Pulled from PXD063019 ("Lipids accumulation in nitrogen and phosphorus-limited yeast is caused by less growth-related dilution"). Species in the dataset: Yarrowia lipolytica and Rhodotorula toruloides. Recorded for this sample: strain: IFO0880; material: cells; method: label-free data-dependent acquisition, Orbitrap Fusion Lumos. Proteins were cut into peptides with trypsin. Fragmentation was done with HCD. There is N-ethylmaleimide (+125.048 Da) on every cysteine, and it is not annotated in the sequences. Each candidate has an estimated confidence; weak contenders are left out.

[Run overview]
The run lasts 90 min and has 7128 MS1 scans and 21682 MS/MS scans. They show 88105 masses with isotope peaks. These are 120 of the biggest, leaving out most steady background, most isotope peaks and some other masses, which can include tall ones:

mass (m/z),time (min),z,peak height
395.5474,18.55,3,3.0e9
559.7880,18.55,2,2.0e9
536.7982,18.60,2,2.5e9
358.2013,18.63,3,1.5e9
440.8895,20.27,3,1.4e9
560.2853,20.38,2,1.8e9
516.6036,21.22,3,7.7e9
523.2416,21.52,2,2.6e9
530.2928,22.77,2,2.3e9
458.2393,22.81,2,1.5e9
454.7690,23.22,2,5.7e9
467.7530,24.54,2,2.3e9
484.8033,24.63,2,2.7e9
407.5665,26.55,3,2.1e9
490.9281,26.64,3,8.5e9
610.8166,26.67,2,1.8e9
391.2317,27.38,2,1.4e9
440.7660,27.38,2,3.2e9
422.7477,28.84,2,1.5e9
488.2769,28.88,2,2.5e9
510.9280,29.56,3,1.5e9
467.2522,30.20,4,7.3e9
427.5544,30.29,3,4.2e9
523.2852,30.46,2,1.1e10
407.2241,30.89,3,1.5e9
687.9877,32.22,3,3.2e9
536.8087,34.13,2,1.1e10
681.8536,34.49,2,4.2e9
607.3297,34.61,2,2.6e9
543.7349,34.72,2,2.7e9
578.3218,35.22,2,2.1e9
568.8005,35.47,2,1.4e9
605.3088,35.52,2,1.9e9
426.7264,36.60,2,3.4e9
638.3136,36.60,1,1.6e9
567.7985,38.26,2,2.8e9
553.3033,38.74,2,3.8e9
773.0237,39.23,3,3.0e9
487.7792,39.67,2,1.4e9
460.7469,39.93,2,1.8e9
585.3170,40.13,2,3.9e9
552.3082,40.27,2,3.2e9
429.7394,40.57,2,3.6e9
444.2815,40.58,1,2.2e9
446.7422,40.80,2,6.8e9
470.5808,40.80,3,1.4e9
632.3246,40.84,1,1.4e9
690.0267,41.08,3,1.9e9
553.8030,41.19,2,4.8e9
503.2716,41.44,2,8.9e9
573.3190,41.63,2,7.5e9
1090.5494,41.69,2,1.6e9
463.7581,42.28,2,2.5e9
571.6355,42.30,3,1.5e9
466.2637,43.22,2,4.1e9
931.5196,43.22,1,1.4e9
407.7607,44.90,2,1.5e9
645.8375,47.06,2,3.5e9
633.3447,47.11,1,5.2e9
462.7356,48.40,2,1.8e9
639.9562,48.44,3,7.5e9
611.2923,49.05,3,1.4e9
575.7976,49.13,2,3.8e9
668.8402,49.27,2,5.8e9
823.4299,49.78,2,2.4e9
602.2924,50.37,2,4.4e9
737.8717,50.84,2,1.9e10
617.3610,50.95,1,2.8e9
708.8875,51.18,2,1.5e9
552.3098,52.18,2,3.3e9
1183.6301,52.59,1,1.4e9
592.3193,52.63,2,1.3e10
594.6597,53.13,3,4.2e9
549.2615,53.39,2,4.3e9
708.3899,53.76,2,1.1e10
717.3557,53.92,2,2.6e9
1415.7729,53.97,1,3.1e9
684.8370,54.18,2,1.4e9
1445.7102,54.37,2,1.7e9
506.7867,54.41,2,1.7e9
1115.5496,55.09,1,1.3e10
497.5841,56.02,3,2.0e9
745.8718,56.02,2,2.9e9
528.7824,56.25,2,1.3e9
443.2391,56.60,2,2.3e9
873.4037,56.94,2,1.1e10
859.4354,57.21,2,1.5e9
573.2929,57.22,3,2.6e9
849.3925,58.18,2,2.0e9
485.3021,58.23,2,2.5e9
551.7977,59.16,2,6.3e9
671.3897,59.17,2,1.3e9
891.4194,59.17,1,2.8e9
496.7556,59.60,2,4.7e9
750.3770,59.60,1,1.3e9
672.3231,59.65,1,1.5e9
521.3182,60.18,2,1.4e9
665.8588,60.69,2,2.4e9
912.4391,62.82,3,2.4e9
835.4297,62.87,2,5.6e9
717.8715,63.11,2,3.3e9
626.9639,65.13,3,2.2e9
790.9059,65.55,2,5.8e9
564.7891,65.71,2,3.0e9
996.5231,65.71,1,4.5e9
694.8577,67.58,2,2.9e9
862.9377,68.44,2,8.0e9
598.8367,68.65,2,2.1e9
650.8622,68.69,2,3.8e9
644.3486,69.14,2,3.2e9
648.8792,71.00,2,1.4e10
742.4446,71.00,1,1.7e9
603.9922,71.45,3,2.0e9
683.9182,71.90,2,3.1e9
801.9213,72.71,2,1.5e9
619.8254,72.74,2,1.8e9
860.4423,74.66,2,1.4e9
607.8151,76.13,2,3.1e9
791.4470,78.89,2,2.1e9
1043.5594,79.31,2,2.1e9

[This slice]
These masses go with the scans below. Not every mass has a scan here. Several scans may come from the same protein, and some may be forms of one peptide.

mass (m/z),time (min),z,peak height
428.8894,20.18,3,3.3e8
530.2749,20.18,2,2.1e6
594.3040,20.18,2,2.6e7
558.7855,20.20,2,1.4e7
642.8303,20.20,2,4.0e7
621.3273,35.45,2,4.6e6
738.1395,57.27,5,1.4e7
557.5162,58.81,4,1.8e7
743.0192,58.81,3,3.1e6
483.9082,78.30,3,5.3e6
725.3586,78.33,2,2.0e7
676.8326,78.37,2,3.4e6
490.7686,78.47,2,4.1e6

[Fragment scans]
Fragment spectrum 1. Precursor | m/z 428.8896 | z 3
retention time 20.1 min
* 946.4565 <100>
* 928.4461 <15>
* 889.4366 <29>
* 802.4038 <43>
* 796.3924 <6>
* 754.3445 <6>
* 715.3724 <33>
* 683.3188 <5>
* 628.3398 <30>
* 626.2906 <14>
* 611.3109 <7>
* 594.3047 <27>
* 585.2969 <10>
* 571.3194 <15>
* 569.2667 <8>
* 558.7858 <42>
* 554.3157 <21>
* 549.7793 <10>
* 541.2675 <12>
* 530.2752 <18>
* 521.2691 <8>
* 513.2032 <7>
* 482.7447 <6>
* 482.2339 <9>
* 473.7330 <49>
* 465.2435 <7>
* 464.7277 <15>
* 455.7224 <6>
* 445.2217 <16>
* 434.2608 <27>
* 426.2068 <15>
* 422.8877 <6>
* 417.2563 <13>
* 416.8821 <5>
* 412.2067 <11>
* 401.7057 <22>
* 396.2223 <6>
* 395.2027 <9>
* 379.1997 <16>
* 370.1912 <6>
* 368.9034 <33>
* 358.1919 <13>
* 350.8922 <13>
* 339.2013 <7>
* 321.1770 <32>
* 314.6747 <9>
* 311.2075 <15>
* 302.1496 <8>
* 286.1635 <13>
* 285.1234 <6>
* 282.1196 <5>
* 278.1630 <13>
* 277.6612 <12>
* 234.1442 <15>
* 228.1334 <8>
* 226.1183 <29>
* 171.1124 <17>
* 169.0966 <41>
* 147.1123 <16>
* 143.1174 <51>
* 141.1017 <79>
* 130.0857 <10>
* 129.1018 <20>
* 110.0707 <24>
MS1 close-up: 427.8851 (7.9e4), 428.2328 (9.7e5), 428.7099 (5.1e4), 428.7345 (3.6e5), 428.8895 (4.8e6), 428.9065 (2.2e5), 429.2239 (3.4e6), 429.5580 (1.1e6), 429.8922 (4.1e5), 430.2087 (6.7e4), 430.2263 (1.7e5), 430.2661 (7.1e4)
Ranked matches:
1. PAGLGSSSGHLSSK (99%)
Protein: Actin binding protein (AAT19DRAFT_15764, A0A2T0A4S3)
Peak assignments:
110.0707,imm H
129.1018,y1-H2O
130.0857,y1-NH3
141.1017,a2
143.1174,int(GL-CO)
147.1123,y1
169.0966,b2
171.1124,int(GL)
226.1183,b3
228.1334,int(GLG)
234.1442,y2
282.1196,int(SGH)
286.1635,y5++
311.2075,a4
314.6747,y6++
321.1770,y3
339.2013,b4
358.1919,y7++
395.2027,int(SGHL)
396.2223,b5
401.7057,y8++
422.8877,parent-H2O+++
426.2068,b10++
434.2608,y4
445.2217,y9++
464.7277,y10-H2O++
465.2435,b6-H2O
473.7330,y10++
482.7447,b11++
521.2691,y11-H2O++
530.2752,y11++
549.7793,y12-H2O++
558.7858,y12++
571.3194,y5
585.2969,y13-H2O++
594.3047,y13++
611.3109,y6-NH3
628.3398,y6
715.3724,y7
802.4038,y8
889.4366,y9
928.4461,y10-H2O
946.4565,y10

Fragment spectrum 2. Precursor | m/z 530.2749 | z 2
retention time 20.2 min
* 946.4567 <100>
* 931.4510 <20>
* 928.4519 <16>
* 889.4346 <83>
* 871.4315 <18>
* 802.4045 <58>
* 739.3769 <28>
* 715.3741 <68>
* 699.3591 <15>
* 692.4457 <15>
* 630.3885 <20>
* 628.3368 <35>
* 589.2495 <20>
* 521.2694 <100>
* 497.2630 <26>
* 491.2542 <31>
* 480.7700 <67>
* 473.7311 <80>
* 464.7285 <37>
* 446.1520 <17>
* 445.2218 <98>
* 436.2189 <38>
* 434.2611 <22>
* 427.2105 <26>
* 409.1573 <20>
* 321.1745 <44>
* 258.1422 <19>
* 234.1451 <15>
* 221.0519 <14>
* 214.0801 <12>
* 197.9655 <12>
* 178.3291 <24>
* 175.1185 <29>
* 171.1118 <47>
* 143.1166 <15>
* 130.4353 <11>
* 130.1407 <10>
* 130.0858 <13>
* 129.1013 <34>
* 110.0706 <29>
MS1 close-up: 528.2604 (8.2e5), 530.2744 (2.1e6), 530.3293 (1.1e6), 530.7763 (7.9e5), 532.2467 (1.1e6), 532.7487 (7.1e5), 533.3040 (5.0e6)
Relative to scan 1, the neutral mass is about 225.11 Da lighter. The two peak together, so the shorter may have broken off the longer in the ion source. Recurring here: that scan's y4, y6, y7, y8, y9, y9++, y10 and y10++. Shifted by that mass: scan 1's b5 to 171.1118 (b2 here).
Ranked matches:
1. LGSSSGHLSSK (99%)
Protein: Actin binding protein (AAT19DRAFT_15764, A0A2T0A4S3)
Peak assignments:
110.0706,imm H
129.1013,y1-H2O
130.0858,y1-NH3
143.1166,a2
171.1118,b2
234.1451,y2
258.1422,b3
321.1745,y3
434.2611,y4
436.2189,y9-H2O++
445.2218,y9++
464.7285,y10-H2O++
473.7311,y10++
521.2694,parent-H2O++
628.3368,y6
715.3741,y7
739.3769,b8
802.4045,y8
871.4315,y9-H2O
889.4346,y9
928.4519,y10-H2O
946.4567,y10

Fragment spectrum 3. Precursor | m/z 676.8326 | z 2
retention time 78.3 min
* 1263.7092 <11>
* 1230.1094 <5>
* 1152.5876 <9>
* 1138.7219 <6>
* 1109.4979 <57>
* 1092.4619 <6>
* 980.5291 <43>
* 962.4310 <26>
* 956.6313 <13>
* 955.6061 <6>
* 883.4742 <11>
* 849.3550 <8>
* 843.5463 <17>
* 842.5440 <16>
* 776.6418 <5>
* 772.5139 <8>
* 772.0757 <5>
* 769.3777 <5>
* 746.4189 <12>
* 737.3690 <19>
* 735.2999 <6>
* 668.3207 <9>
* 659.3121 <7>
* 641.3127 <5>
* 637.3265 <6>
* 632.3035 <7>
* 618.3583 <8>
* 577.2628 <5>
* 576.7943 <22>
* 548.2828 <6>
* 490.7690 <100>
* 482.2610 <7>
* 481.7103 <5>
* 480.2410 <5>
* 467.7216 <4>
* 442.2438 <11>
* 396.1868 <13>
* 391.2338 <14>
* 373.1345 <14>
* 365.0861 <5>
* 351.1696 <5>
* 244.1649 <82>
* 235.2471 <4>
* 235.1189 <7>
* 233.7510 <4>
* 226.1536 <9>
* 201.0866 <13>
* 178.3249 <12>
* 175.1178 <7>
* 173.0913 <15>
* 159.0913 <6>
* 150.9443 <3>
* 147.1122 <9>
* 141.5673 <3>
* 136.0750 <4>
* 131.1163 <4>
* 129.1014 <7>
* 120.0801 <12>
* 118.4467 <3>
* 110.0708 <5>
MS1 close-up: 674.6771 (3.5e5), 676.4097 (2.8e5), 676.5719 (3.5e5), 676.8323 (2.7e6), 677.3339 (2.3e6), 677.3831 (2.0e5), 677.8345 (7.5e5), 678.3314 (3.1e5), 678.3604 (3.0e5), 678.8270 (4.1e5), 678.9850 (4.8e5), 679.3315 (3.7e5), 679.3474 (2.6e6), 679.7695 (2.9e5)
Ranked matches:
1. AEGDPHQNLFPK (99%)
Protein: Xylose reductase (FGENESH: predicted gene_11.74, A0A0K3CLY8)
Peak assignments:
110.0708,imm H
120.0801,imm F
129.1014,y1-H2O
147.1122,y1
173.0913,a2
201.0866,b2
226.1536,y2-H2O
235.1189,int(PH)
244.1649,y2
373.1345,b4
391.2338,y3
442.2438,y7++
490.7690,y8++
548.2828,y9++
576.7943,y10++
618.3583,y5
632.3035,y11-H2O++
641.3127,y11++
668.3207,parent-NH3++
735.2999,b7
737.3690,int(PHQNLF)
746.4189,y6
849.3550,b8
883.4742,y7
962.4310,b9
980.5291,y8
1092.4619,b10-NH3
1109.4979,b10
1152.5876,y10

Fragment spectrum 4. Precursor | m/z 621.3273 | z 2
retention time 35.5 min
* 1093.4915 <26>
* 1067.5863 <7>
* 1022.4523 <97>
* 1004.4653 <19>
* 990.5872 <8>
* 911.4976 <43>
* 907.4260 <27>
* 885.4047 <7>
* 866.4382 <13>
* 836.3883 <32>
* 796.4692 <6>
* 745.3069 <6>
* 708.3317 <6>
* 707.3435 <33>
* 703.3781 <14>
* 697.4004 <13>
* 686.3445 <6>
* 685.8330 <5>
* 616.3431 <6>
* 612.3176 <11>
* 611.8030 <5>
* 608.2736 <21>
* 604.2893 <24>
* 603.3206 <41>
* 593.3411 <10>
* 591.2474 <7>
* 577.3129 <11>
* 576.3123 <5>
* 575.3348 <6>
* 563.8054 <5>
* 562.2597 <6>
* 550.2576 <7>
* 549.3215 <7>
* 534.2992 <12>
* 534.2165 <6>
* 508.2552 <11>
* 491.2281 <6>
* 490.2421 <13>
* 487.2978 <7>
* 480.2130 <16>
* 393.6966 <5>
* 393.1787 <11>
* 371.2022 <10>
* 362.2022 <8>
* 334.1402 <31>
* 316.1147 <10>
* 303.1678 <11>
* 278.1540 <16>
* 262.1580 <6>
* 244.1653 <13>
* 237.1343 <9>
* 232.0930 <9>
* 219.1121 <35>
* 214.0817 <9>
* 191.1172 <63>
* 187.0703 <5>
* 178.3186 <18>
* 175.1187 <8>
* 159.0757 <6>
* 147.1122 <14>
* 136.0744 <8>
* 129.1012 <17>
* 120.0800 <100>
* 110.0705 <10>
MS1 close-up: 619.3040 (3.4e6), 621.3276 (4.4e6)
Ranked matches:
1. SSGVDVNVISHK (90%)
Protein: Actin binding protein (AAT19DRAFT_15764, A0A2T0A4S3)
Peak assignments:
110.0705,imm H
129.1012,y1-H2O
147.1122,y1
214.0817,b3-H2O
232.0930,b3
371.2022,y3
534.2992,y10++
612.3176,parent-H2O++
697.4004,y6
796.4692,y7
911.4976,y8
1067.5863,y10
Probably mixed in: FADAEVQSDMK, 2+, precursor 620.78. Ions: b2 219.1121, y2 278.1540, b3 334.1402, y3 393.1787, y4 480.2130, b5 534.2165, y5 608.2736, y6 707.3435, y7 836.3883, y8 907.4260, y9 1022.4523, y10 1093.4915

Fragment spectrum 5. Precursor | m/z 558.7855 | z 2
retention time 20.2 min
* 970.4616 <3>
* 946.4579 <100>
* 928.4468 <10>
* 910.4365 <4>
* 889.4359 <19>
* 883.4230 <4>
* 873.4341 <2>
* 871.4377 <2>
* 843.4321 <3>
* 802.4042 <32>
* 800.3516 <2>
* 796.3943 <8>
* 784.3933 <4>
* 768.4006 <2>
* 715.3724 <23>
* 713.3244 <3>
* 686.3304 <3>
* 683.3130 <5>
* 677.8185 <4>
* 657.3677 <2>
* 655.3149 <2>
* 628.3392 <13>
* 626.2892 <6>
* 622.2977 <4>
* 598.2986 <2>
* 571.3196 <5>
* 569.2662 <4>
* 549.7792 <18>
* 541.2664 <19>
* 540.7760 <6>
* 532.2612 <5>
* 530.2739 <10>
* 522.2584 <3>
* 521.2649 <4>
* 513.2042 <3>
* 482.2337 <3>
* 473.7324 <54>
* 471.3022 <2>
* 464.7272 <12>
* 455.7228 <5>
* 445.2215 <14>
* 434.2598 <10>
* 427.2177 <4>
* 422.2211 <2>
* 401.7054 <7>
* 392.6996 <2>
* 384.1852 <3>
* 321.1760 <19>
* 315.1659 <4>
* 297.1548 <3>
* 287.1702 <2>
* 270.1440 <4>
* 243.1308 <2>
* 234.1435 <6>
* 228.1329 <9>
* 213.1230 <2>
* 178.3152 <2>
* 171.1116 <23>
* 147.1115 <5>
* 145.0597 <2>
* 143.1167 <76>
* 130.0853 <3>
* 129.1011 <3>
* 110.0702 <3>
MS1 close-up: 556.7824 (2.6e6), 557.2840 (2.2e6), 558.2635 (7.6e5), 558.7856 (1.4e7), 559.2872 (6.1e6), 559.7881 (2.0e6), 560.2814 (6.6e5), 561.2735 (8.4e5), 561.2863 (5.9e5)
Compared with scan 2, the neutral mass is about 57.02 Da heavier. The two peak together, so the shorter may have broken off the longer in the ion source. The peaks in common include scan 2's y4, y6, y7, y8, y9, y9++, y10 and y10++. Moved by the same mass: that scan's b2 to 228.1329 (b3 here), b3 to 315.1659 (b4 here), b8 to 796.3943 (b9 here).
Ranked matches:
1. GLGSSSGHLSSK (99%)
Protein: Actin binding protein (AAT19DRAFT_15764, A0A2T0A4S3)
Peak assignments:
110.0702,imm H
129.1011,y1-H2O
130.0853,y1-NH3
143.1167,a2
145.0597,int(GS)
147.1115,y1
171.1116,b2
228.1329,b3
234.1435,y2
287.1702,a4
297.1548,b4-H2O
315.1659,b4
321.1760,y3
384.1852,b5-H2O
392.6996,y8-H2O++
401.7054,y8++
434.2598,y4
445.2215,y9++
464.7272,y10-H2O++
473.7324,y10++
521.2649,y11-H2O++
530.2739,y11++
549.7792,parent-H2O++
571.3196,y5
628.3392,y6
655.3149,a8
683.3130,b8
715.3724,y7
768.4006,a9
784.3933,y8-H2O
796.3943,b9
802.4042,y8
883.4230,b10
889.4359,y9
928.4468,y10-H2O
946.4579,y10
970.4616,b11

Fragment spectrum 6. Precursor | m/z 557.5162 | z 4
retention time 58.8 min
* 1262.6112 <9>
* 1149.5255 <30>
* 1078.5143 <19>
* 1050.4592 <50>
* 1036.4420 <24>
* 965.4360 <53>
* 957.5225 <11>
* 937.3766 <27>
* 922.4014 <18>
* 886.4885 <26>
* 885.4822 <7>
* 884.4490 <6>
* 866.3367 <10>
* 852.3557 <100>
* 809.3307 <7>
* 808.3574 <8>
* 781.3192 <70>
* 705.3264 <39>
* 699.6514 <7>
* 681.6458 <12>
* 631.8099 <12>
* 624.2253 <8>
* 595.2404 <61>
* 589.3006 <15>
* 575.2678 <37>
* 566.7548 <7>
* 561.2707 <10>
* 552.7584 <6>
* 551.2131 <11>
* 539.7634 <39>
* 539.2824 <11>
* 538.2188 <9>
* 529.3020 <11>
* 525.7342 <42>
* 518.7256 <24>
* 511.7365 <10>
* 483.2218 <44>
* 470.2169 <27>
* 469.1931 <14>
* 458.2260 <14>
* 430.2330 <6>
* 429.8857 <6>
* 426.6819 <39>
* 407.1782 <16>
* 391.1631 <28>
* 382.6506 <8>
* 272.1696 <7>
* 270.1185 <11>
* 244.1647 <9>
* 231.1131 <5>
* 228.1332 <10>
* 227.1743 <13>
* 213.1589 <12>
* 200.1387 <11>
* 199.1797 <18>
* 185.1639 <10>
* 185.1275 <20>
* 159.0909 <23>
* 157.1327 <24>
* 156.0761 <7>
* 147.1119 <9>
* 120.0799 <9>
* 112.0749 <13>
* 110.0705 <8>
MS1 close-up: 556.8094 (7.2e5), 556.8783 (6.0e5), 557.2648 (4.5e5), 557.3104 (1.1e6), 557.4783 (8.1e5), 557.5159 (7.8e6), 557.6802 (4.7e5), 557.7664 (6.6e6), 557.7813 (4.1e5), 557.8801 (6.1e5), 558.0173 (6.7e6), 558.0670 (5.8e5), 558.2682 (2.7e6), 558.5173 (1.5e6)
Ranked matches:
1. IAENHGADGGQVLIAWGMHGGH (99%)
Protein: Xylose reductase (FGENESH: predicted gene_11.74, A0A0K3CLY8)
Peak assignments:
110.0705,imm H
156.0761,y1
157.1327,a2
159.0909,imm W
185.1275,b2
185.1639,int(VL-CO)
199.1797,int(LI-CO)
200.1387,int(QV-CO)
213.1589,int(VL)
227.1743,int(LI)
228.1332,int(QV)
270.1185,y3
391.1631,y7++
407.1782,y4
426.6819,y8++
483.2218,y9++
525.7342,b11++
538.2188,y5
539.7634,y10++
566.7548,b12-NH3++
575.2678,b12++
589.3006,y11++
595.2404,y6
631.8099,b13++
681.6458,y20+++
705.3264,y21+++
781.3192,y7
808.3574,b8
852.3557,y8
922.4014,b10
965.4360,y9
1050.4592,b11
1078.5143,y10
1149.5255,b12
1262.6112,b13

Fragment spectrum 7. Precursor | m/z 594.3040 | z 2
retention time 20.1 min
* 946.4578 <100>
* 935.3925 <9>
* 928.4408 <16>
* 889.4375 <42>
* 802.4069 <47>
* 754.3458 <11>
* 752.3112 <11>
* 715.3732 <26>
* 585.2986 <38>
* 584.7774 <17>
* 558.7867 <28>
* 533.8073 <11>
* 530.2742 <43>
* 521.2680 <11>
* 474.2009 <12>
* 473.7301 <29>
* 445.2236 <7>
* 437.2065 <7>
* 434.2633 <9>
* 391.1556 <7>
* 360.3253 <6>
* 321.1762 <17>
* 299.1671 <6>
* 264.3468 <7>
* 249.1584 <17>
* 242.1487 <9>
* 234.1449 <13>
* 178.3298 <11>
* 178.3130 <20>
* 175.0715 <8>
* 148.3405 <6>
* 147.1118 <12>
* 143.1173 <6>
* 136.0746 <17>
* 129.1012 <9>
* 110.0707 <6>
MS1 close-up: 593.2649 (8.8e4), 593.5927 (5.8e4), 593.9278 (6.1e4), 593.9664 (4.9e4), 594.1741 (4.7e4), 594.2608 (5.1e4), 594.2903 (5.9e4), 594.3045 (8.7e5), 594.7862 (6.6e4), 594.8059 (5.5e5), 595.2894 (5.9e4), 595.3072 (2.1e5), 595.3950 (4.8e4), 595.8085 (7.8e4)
Compared with scan 5, this peptide measures about 71.04 Da heavier. The two peak together, so the shorter may have broken off the longer in the ion source. The peaks in common include scan 5's y4, y7, y8, y9, y9++, y10, y10++ and y11++. Shifted by that mass: scan 5's b2 to 242.1487 (b3 here), b3 to 299.1671 (b4 here), b8 to 754.3458 (b9 here).
Ranked matches:
1. AGLGSSSGHLSSK (99%)
Protein: Actin binding protein (AAT19DRAFT_15764, A0A2T0A4S3)
Peak assignments:
110.0707,imm H
129.1012,y1-H2O
147.1118,y1
175.0715,int(SS)
234.1449,y2
242.1487,b3
299.1671,b4
321.1762,y3
434.2633,y4
445.2236,y9++
473.7301,y10++
521.2680,y11-H2O++
530.2742,y11++
558.7867,y12++
585.2986,parent-H2O++
715.3732,y7
754.3458,b9
802.4069,y8
889.4375,y9
928.4408,y10-H2O
946.4578,y10

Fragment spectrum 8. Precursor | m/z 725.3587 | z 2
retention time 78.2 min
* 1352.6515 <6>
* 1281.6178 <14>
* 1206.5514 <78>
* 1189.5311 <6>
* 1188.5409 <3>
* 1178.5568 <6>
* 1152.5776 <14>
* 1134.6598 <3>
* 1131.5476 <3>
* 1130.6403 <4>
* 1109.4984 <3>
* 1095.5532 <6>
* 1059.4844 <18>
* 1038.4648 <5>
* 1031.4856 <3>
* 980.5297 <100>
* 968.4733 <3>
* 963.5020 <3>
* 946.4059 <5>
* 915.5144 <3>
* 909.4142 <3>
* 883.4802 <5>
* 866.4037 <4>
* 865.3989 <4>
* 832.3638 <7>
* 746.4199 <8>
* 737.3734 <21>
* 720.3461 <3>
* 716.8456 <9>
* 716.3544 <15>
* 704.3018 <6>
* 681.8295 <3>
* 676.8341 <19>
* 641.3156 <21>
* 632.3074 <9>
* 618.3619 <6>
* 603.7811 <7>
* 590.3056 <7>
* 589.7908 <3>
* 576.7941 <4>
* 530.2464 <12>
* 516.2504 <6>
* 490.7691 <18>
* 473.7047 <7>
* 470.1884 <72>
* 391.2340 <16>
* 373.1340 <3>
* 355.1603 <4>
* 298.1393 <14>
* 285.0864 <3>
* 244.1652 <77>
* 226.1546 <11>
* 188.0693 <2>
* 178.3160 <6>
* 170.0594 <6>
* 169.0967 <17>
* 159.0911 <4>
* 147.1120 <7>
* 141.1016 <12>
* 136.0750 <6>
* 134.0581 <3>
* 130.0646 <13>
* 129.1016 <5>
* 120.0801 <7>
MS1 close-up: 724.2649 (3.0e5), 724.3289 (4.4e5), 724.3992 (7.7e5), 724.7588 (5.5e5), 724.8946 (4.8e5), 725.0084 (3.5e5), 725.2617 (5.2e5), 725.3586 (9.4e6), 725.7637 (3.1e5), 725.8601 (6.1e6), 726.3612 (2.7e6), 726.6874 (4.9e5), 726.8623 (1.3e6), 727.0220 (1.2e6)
Compared with scan 3, this peptide measures about 97.05 Da heavier. The peaks in common include scan 3's y5, y6, y7, y8, y8++, y10, y10++ and y11++. Moved by the same mass: that scan's b2 to 298.1393 (b3 here), b4 to 470.1884 (b5 here), b7 to 832.3638 (b8 here), b8 to 946.4059 (b9 here), b9 to 1059.4844 (b10 here).
Ranked matches:
1. PAEGDPHQNLFPK (99%)
Protein: Xylose reductase (FGENESH: predicted gene_11.74, A0A0K3CLY8)
Peak assignments:
120.0801,imm F
129.1016,y1-H2O
141.1016,a2
147.1120,y1
169.0967,b2
226.1546,y2-H2O
244.1652,y2
298.1393,b3
355.1603,b4
373.1340,int(AEGD)
391.2340,y3
470.1884,b5
473.7047,b9++
490.7691,y8++
530.2464,b10++
576.7941,y10++
590.3056,int(PHQNL)
603.7811,b11++
618.3619,y5
632.3074,y11-H2O++
641.3156,y11++
676.8341,y12++
704.3018,b7
716.3544,parent-H2O++
716.8456,parent-NH3++
737.3734,int(PHQNLF)
746.4199,y6
832.3638,b8
883.4802,y7
946.4059,b9
963.5020,y8-NH3
980.5297,y8
1031.4856,a10
1059.4844,b10
1095.5532,y9
1152.5776,y10
1178.5568,a11
1188.5409,b11-H2O
1189.5311,b11-NH3
1206.5514,b11
1281.6178,y11
1352.6515,y12

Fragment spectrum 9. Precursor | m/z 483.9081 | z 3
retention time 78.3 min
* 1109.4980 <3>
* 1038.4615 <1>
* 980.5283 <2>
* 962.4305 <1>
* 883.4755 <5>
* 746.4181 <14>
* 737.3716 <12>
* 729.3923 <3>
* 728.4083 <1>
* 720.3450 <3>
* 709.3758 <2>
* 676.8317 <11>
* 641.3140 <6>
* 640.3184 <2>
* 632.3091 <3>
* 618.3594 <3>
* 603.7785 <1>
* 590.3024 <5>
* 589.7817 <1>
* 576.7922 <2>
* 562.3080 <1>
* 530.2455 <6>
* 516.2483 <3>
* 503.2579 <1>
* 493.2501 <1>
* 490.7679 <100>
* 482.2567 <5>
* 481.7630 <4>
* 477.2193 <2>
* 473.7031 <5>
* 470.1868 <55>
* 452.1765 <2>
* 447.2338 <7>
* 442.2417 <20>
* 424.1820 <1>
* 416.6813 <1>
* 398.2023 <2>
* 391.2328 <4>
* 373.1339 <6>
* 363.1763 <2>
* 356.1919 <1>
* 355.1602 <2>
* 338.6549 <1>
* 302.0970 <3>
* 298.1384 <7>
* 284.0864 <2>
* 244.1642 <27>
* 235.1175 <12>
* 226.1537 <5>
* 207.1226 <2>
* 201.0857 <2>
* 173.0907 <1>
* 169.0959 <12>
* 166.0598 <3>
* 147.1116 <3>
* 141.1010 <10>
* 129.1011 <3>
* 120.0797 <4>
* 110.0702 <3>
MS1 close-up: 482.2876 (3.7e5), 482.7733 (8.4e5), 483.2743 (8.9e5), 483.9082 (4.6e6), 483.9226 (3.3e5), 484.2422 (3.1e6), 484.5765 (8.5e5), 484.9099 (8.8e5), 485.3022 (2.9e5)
Same neutral mass as scan 8, at another charge and at about the same time. Recurring here: that scan's y5, y6, y7, y8, y8++, y10++, y11++ and y12++.
Ranked matches:
1. PAEGDPHQNLFPK (99%)
Protein: Xylose reductase (FGENESH: predicted gene_11.74, A0A0K3CLY8)
Peak assignments:
110.0702,imm H
120.0797,imm F
129.1011,y1-H2O
141.1010,a2
147.1116,y1
169.0959,b2
173.0907,int(AE-CO)
201.0857,int(AE)
207.1226,int(PH-CO)
226.1537,y2-H2O
235.1175,int(PH)
244.1642,y2
284.0864,int(EGD-H2O)
298.1384,b3
302.0970,int(EGD)
355.1602,b4
356.1919,int(QNL)
363.1763,int(PHQ)
373.1339,int(AEGD)
391.2328,y3
416.6813,b8++
442.2417,y7++
452.1765,b5-H2O
470.1868,b5
473.7031,b9++
477.2193,int(PHQN)
482.2567,y8-NH3++
490.7679,y8++
493.2501,int(HQNL)
503.2579,int(QNLF)
530.2455,b10++
576.7922,y10++
590.3024,int(PHQNL)
603.7785,b11++
618.3594,y5
632.3091,y11-H2O++
641.3140,y11++
676.8317,y12++
729.3923,y6-NH3
737.3716,int(PHQNLF)
746.4181,y6
883.4755,y7
980.5283,y8

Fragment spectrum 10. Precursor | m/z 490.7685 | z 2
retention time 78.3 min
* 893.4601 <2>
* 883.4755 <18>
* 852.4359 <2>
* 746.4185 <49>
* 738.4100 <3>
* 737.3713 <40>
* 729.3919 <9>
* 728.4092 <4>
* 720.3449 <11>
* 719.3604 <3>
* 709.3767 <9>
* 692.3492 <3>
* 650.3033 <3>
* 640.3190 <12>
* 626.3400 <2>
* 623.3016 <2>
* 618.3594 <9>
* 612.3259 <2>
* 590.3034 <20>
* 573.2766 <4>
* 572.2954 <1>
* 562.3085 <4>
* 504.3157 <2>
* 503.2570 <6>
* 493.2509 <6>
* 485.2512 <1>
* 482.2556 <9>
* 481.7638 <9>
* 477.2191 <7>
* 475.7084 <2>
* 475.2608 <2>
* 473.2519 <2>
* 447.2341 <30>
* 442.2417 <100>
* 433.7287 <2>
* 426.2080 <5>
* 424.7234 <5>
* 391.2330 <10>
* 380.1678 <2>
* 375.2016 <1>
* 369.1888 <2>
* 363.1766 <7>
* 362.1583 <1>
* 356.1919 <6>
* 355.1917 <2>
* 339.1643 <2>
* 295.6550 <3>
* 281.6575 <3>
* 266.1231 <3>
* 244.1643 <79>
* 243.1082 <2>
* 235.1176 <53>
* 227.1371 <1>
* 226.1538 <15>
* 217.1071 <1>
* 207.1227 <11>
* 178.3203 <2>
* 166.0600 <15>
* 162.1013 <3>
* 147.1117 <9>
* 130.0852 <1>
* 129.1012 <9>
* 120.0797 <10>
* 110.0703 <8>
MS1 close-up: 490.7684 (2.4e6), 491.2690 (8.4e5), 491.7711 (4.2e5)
Against scan 3, the neutral mass is about 372.13 Da lighter. Recurring here: scan 3's y1, y2, y3, y5, y6, y7 and y7++. Moved by the same mass: that scan's b7 to 363.1766 (b3 here), b8 to 477.2191 (b4 here), b9 to 590.3034 (b5 here), b10 to 737.3713 (b6 here).
Ranked matches:
1. PHQNLFPK (99%)
Protein: Xylose reductase (FGENESH: predicted gene_11.74, A0A0K3CLY8)
Peak assignments:
110.0703,imm H
120.0797,imm F
129.1012,y1-H2O
130.0852,y1-NH3
147.1117,y1
207.1227,a2
217.1071,b2-H2O
226.1538,y2-H2O
227.1371,y2-NH3
235.1176,b2
243.1082,int(QN)
244.1643,y2
266.1231,int(HQ)
295.6550,b5++
356.1919,int(QNL)
363.1766,b3
369.1888,b6++
375.2016,int(NLF)
380.1678,int(HQN)
391.2330,y3
433.7287,y7-NH3++
442.2417,y7++
477.2191,b4
481.7638,parent-H2O++
482.2556,parent-NH3++
493.2509,int(HQNL)
503.2570,int(QNLF)
504.3157,y4
562.3085,a5
572.2954,b5-H2O
573.2766,b5-NH3
590.3034,b5
618.3594,y5
709.3767,a6
719.3604,b6-H2O
720.3449,b6-NH3
729.3919,y6-NH3
737.3713,b6
746.4185,y6
883.4755,y7

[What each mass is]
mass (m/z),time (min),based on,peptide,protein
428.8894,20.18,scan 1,PAGLGSSSGHLSSK,Actin binding protein (A0A2T0A4S3)
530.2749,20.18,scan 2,LGSSSGHLSSK,Actin binding protein (A0A2T0A4S3)
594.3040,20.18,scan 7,AGLGSSSGHLSSK,Actin binding protein (A0A2T0A4S3)
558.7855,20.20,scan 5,GLGSSSGHLSSK,Actin binding protein (A0A2T0A4S3)
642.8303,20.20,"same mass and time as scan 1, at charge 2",PAGLGSSSGHLSSK,Actin binding protein (A0A2T0A4S3)
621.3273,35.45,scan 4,SSGVDVNVISHK,Actin binding protein (A0A2T0A4S3)
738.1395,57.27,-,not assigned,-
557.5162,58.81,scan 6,IAENHGADGGQVLIAWGMHGGH,Xylose reductase (A0A0K3CLY8)
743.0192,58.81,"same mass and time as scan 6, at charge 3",IAENHGADGGQVLIAWGMHGGH,Xylose reductase (A0A0K3CLY8)
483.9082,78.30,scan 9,PAEGDPHQNLFPK,Xylose reductase (A0A0K3CLY8)
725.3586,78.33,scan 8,PAEGDPHQNLFPK,Xylose reductase (A0A0K3CLY8)
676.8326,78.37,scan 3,AEGDPHQNLFPK,Xylose reductase (A0A0K3CLY8)
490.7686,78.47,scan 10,PHQNLFPK,Xylose reductase (A0A0K3CLY8)

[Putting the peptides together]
- Scans 1, 2, 4, 5 and 7: 5 peptides of Actin binding protein (AAT19DRAFT_15764, A0A2T0A4S3). These scans cover residues 53-66 and 376-387 of its 435 residues.
- Scans 3, 6, 8, 9 and 10: 4 peptides of Xylose reductase (FGENESH: predicted gene_11.74, A0A0K3CLY8). These scans cover residues 117-129 and 235-256 of its 326 residues.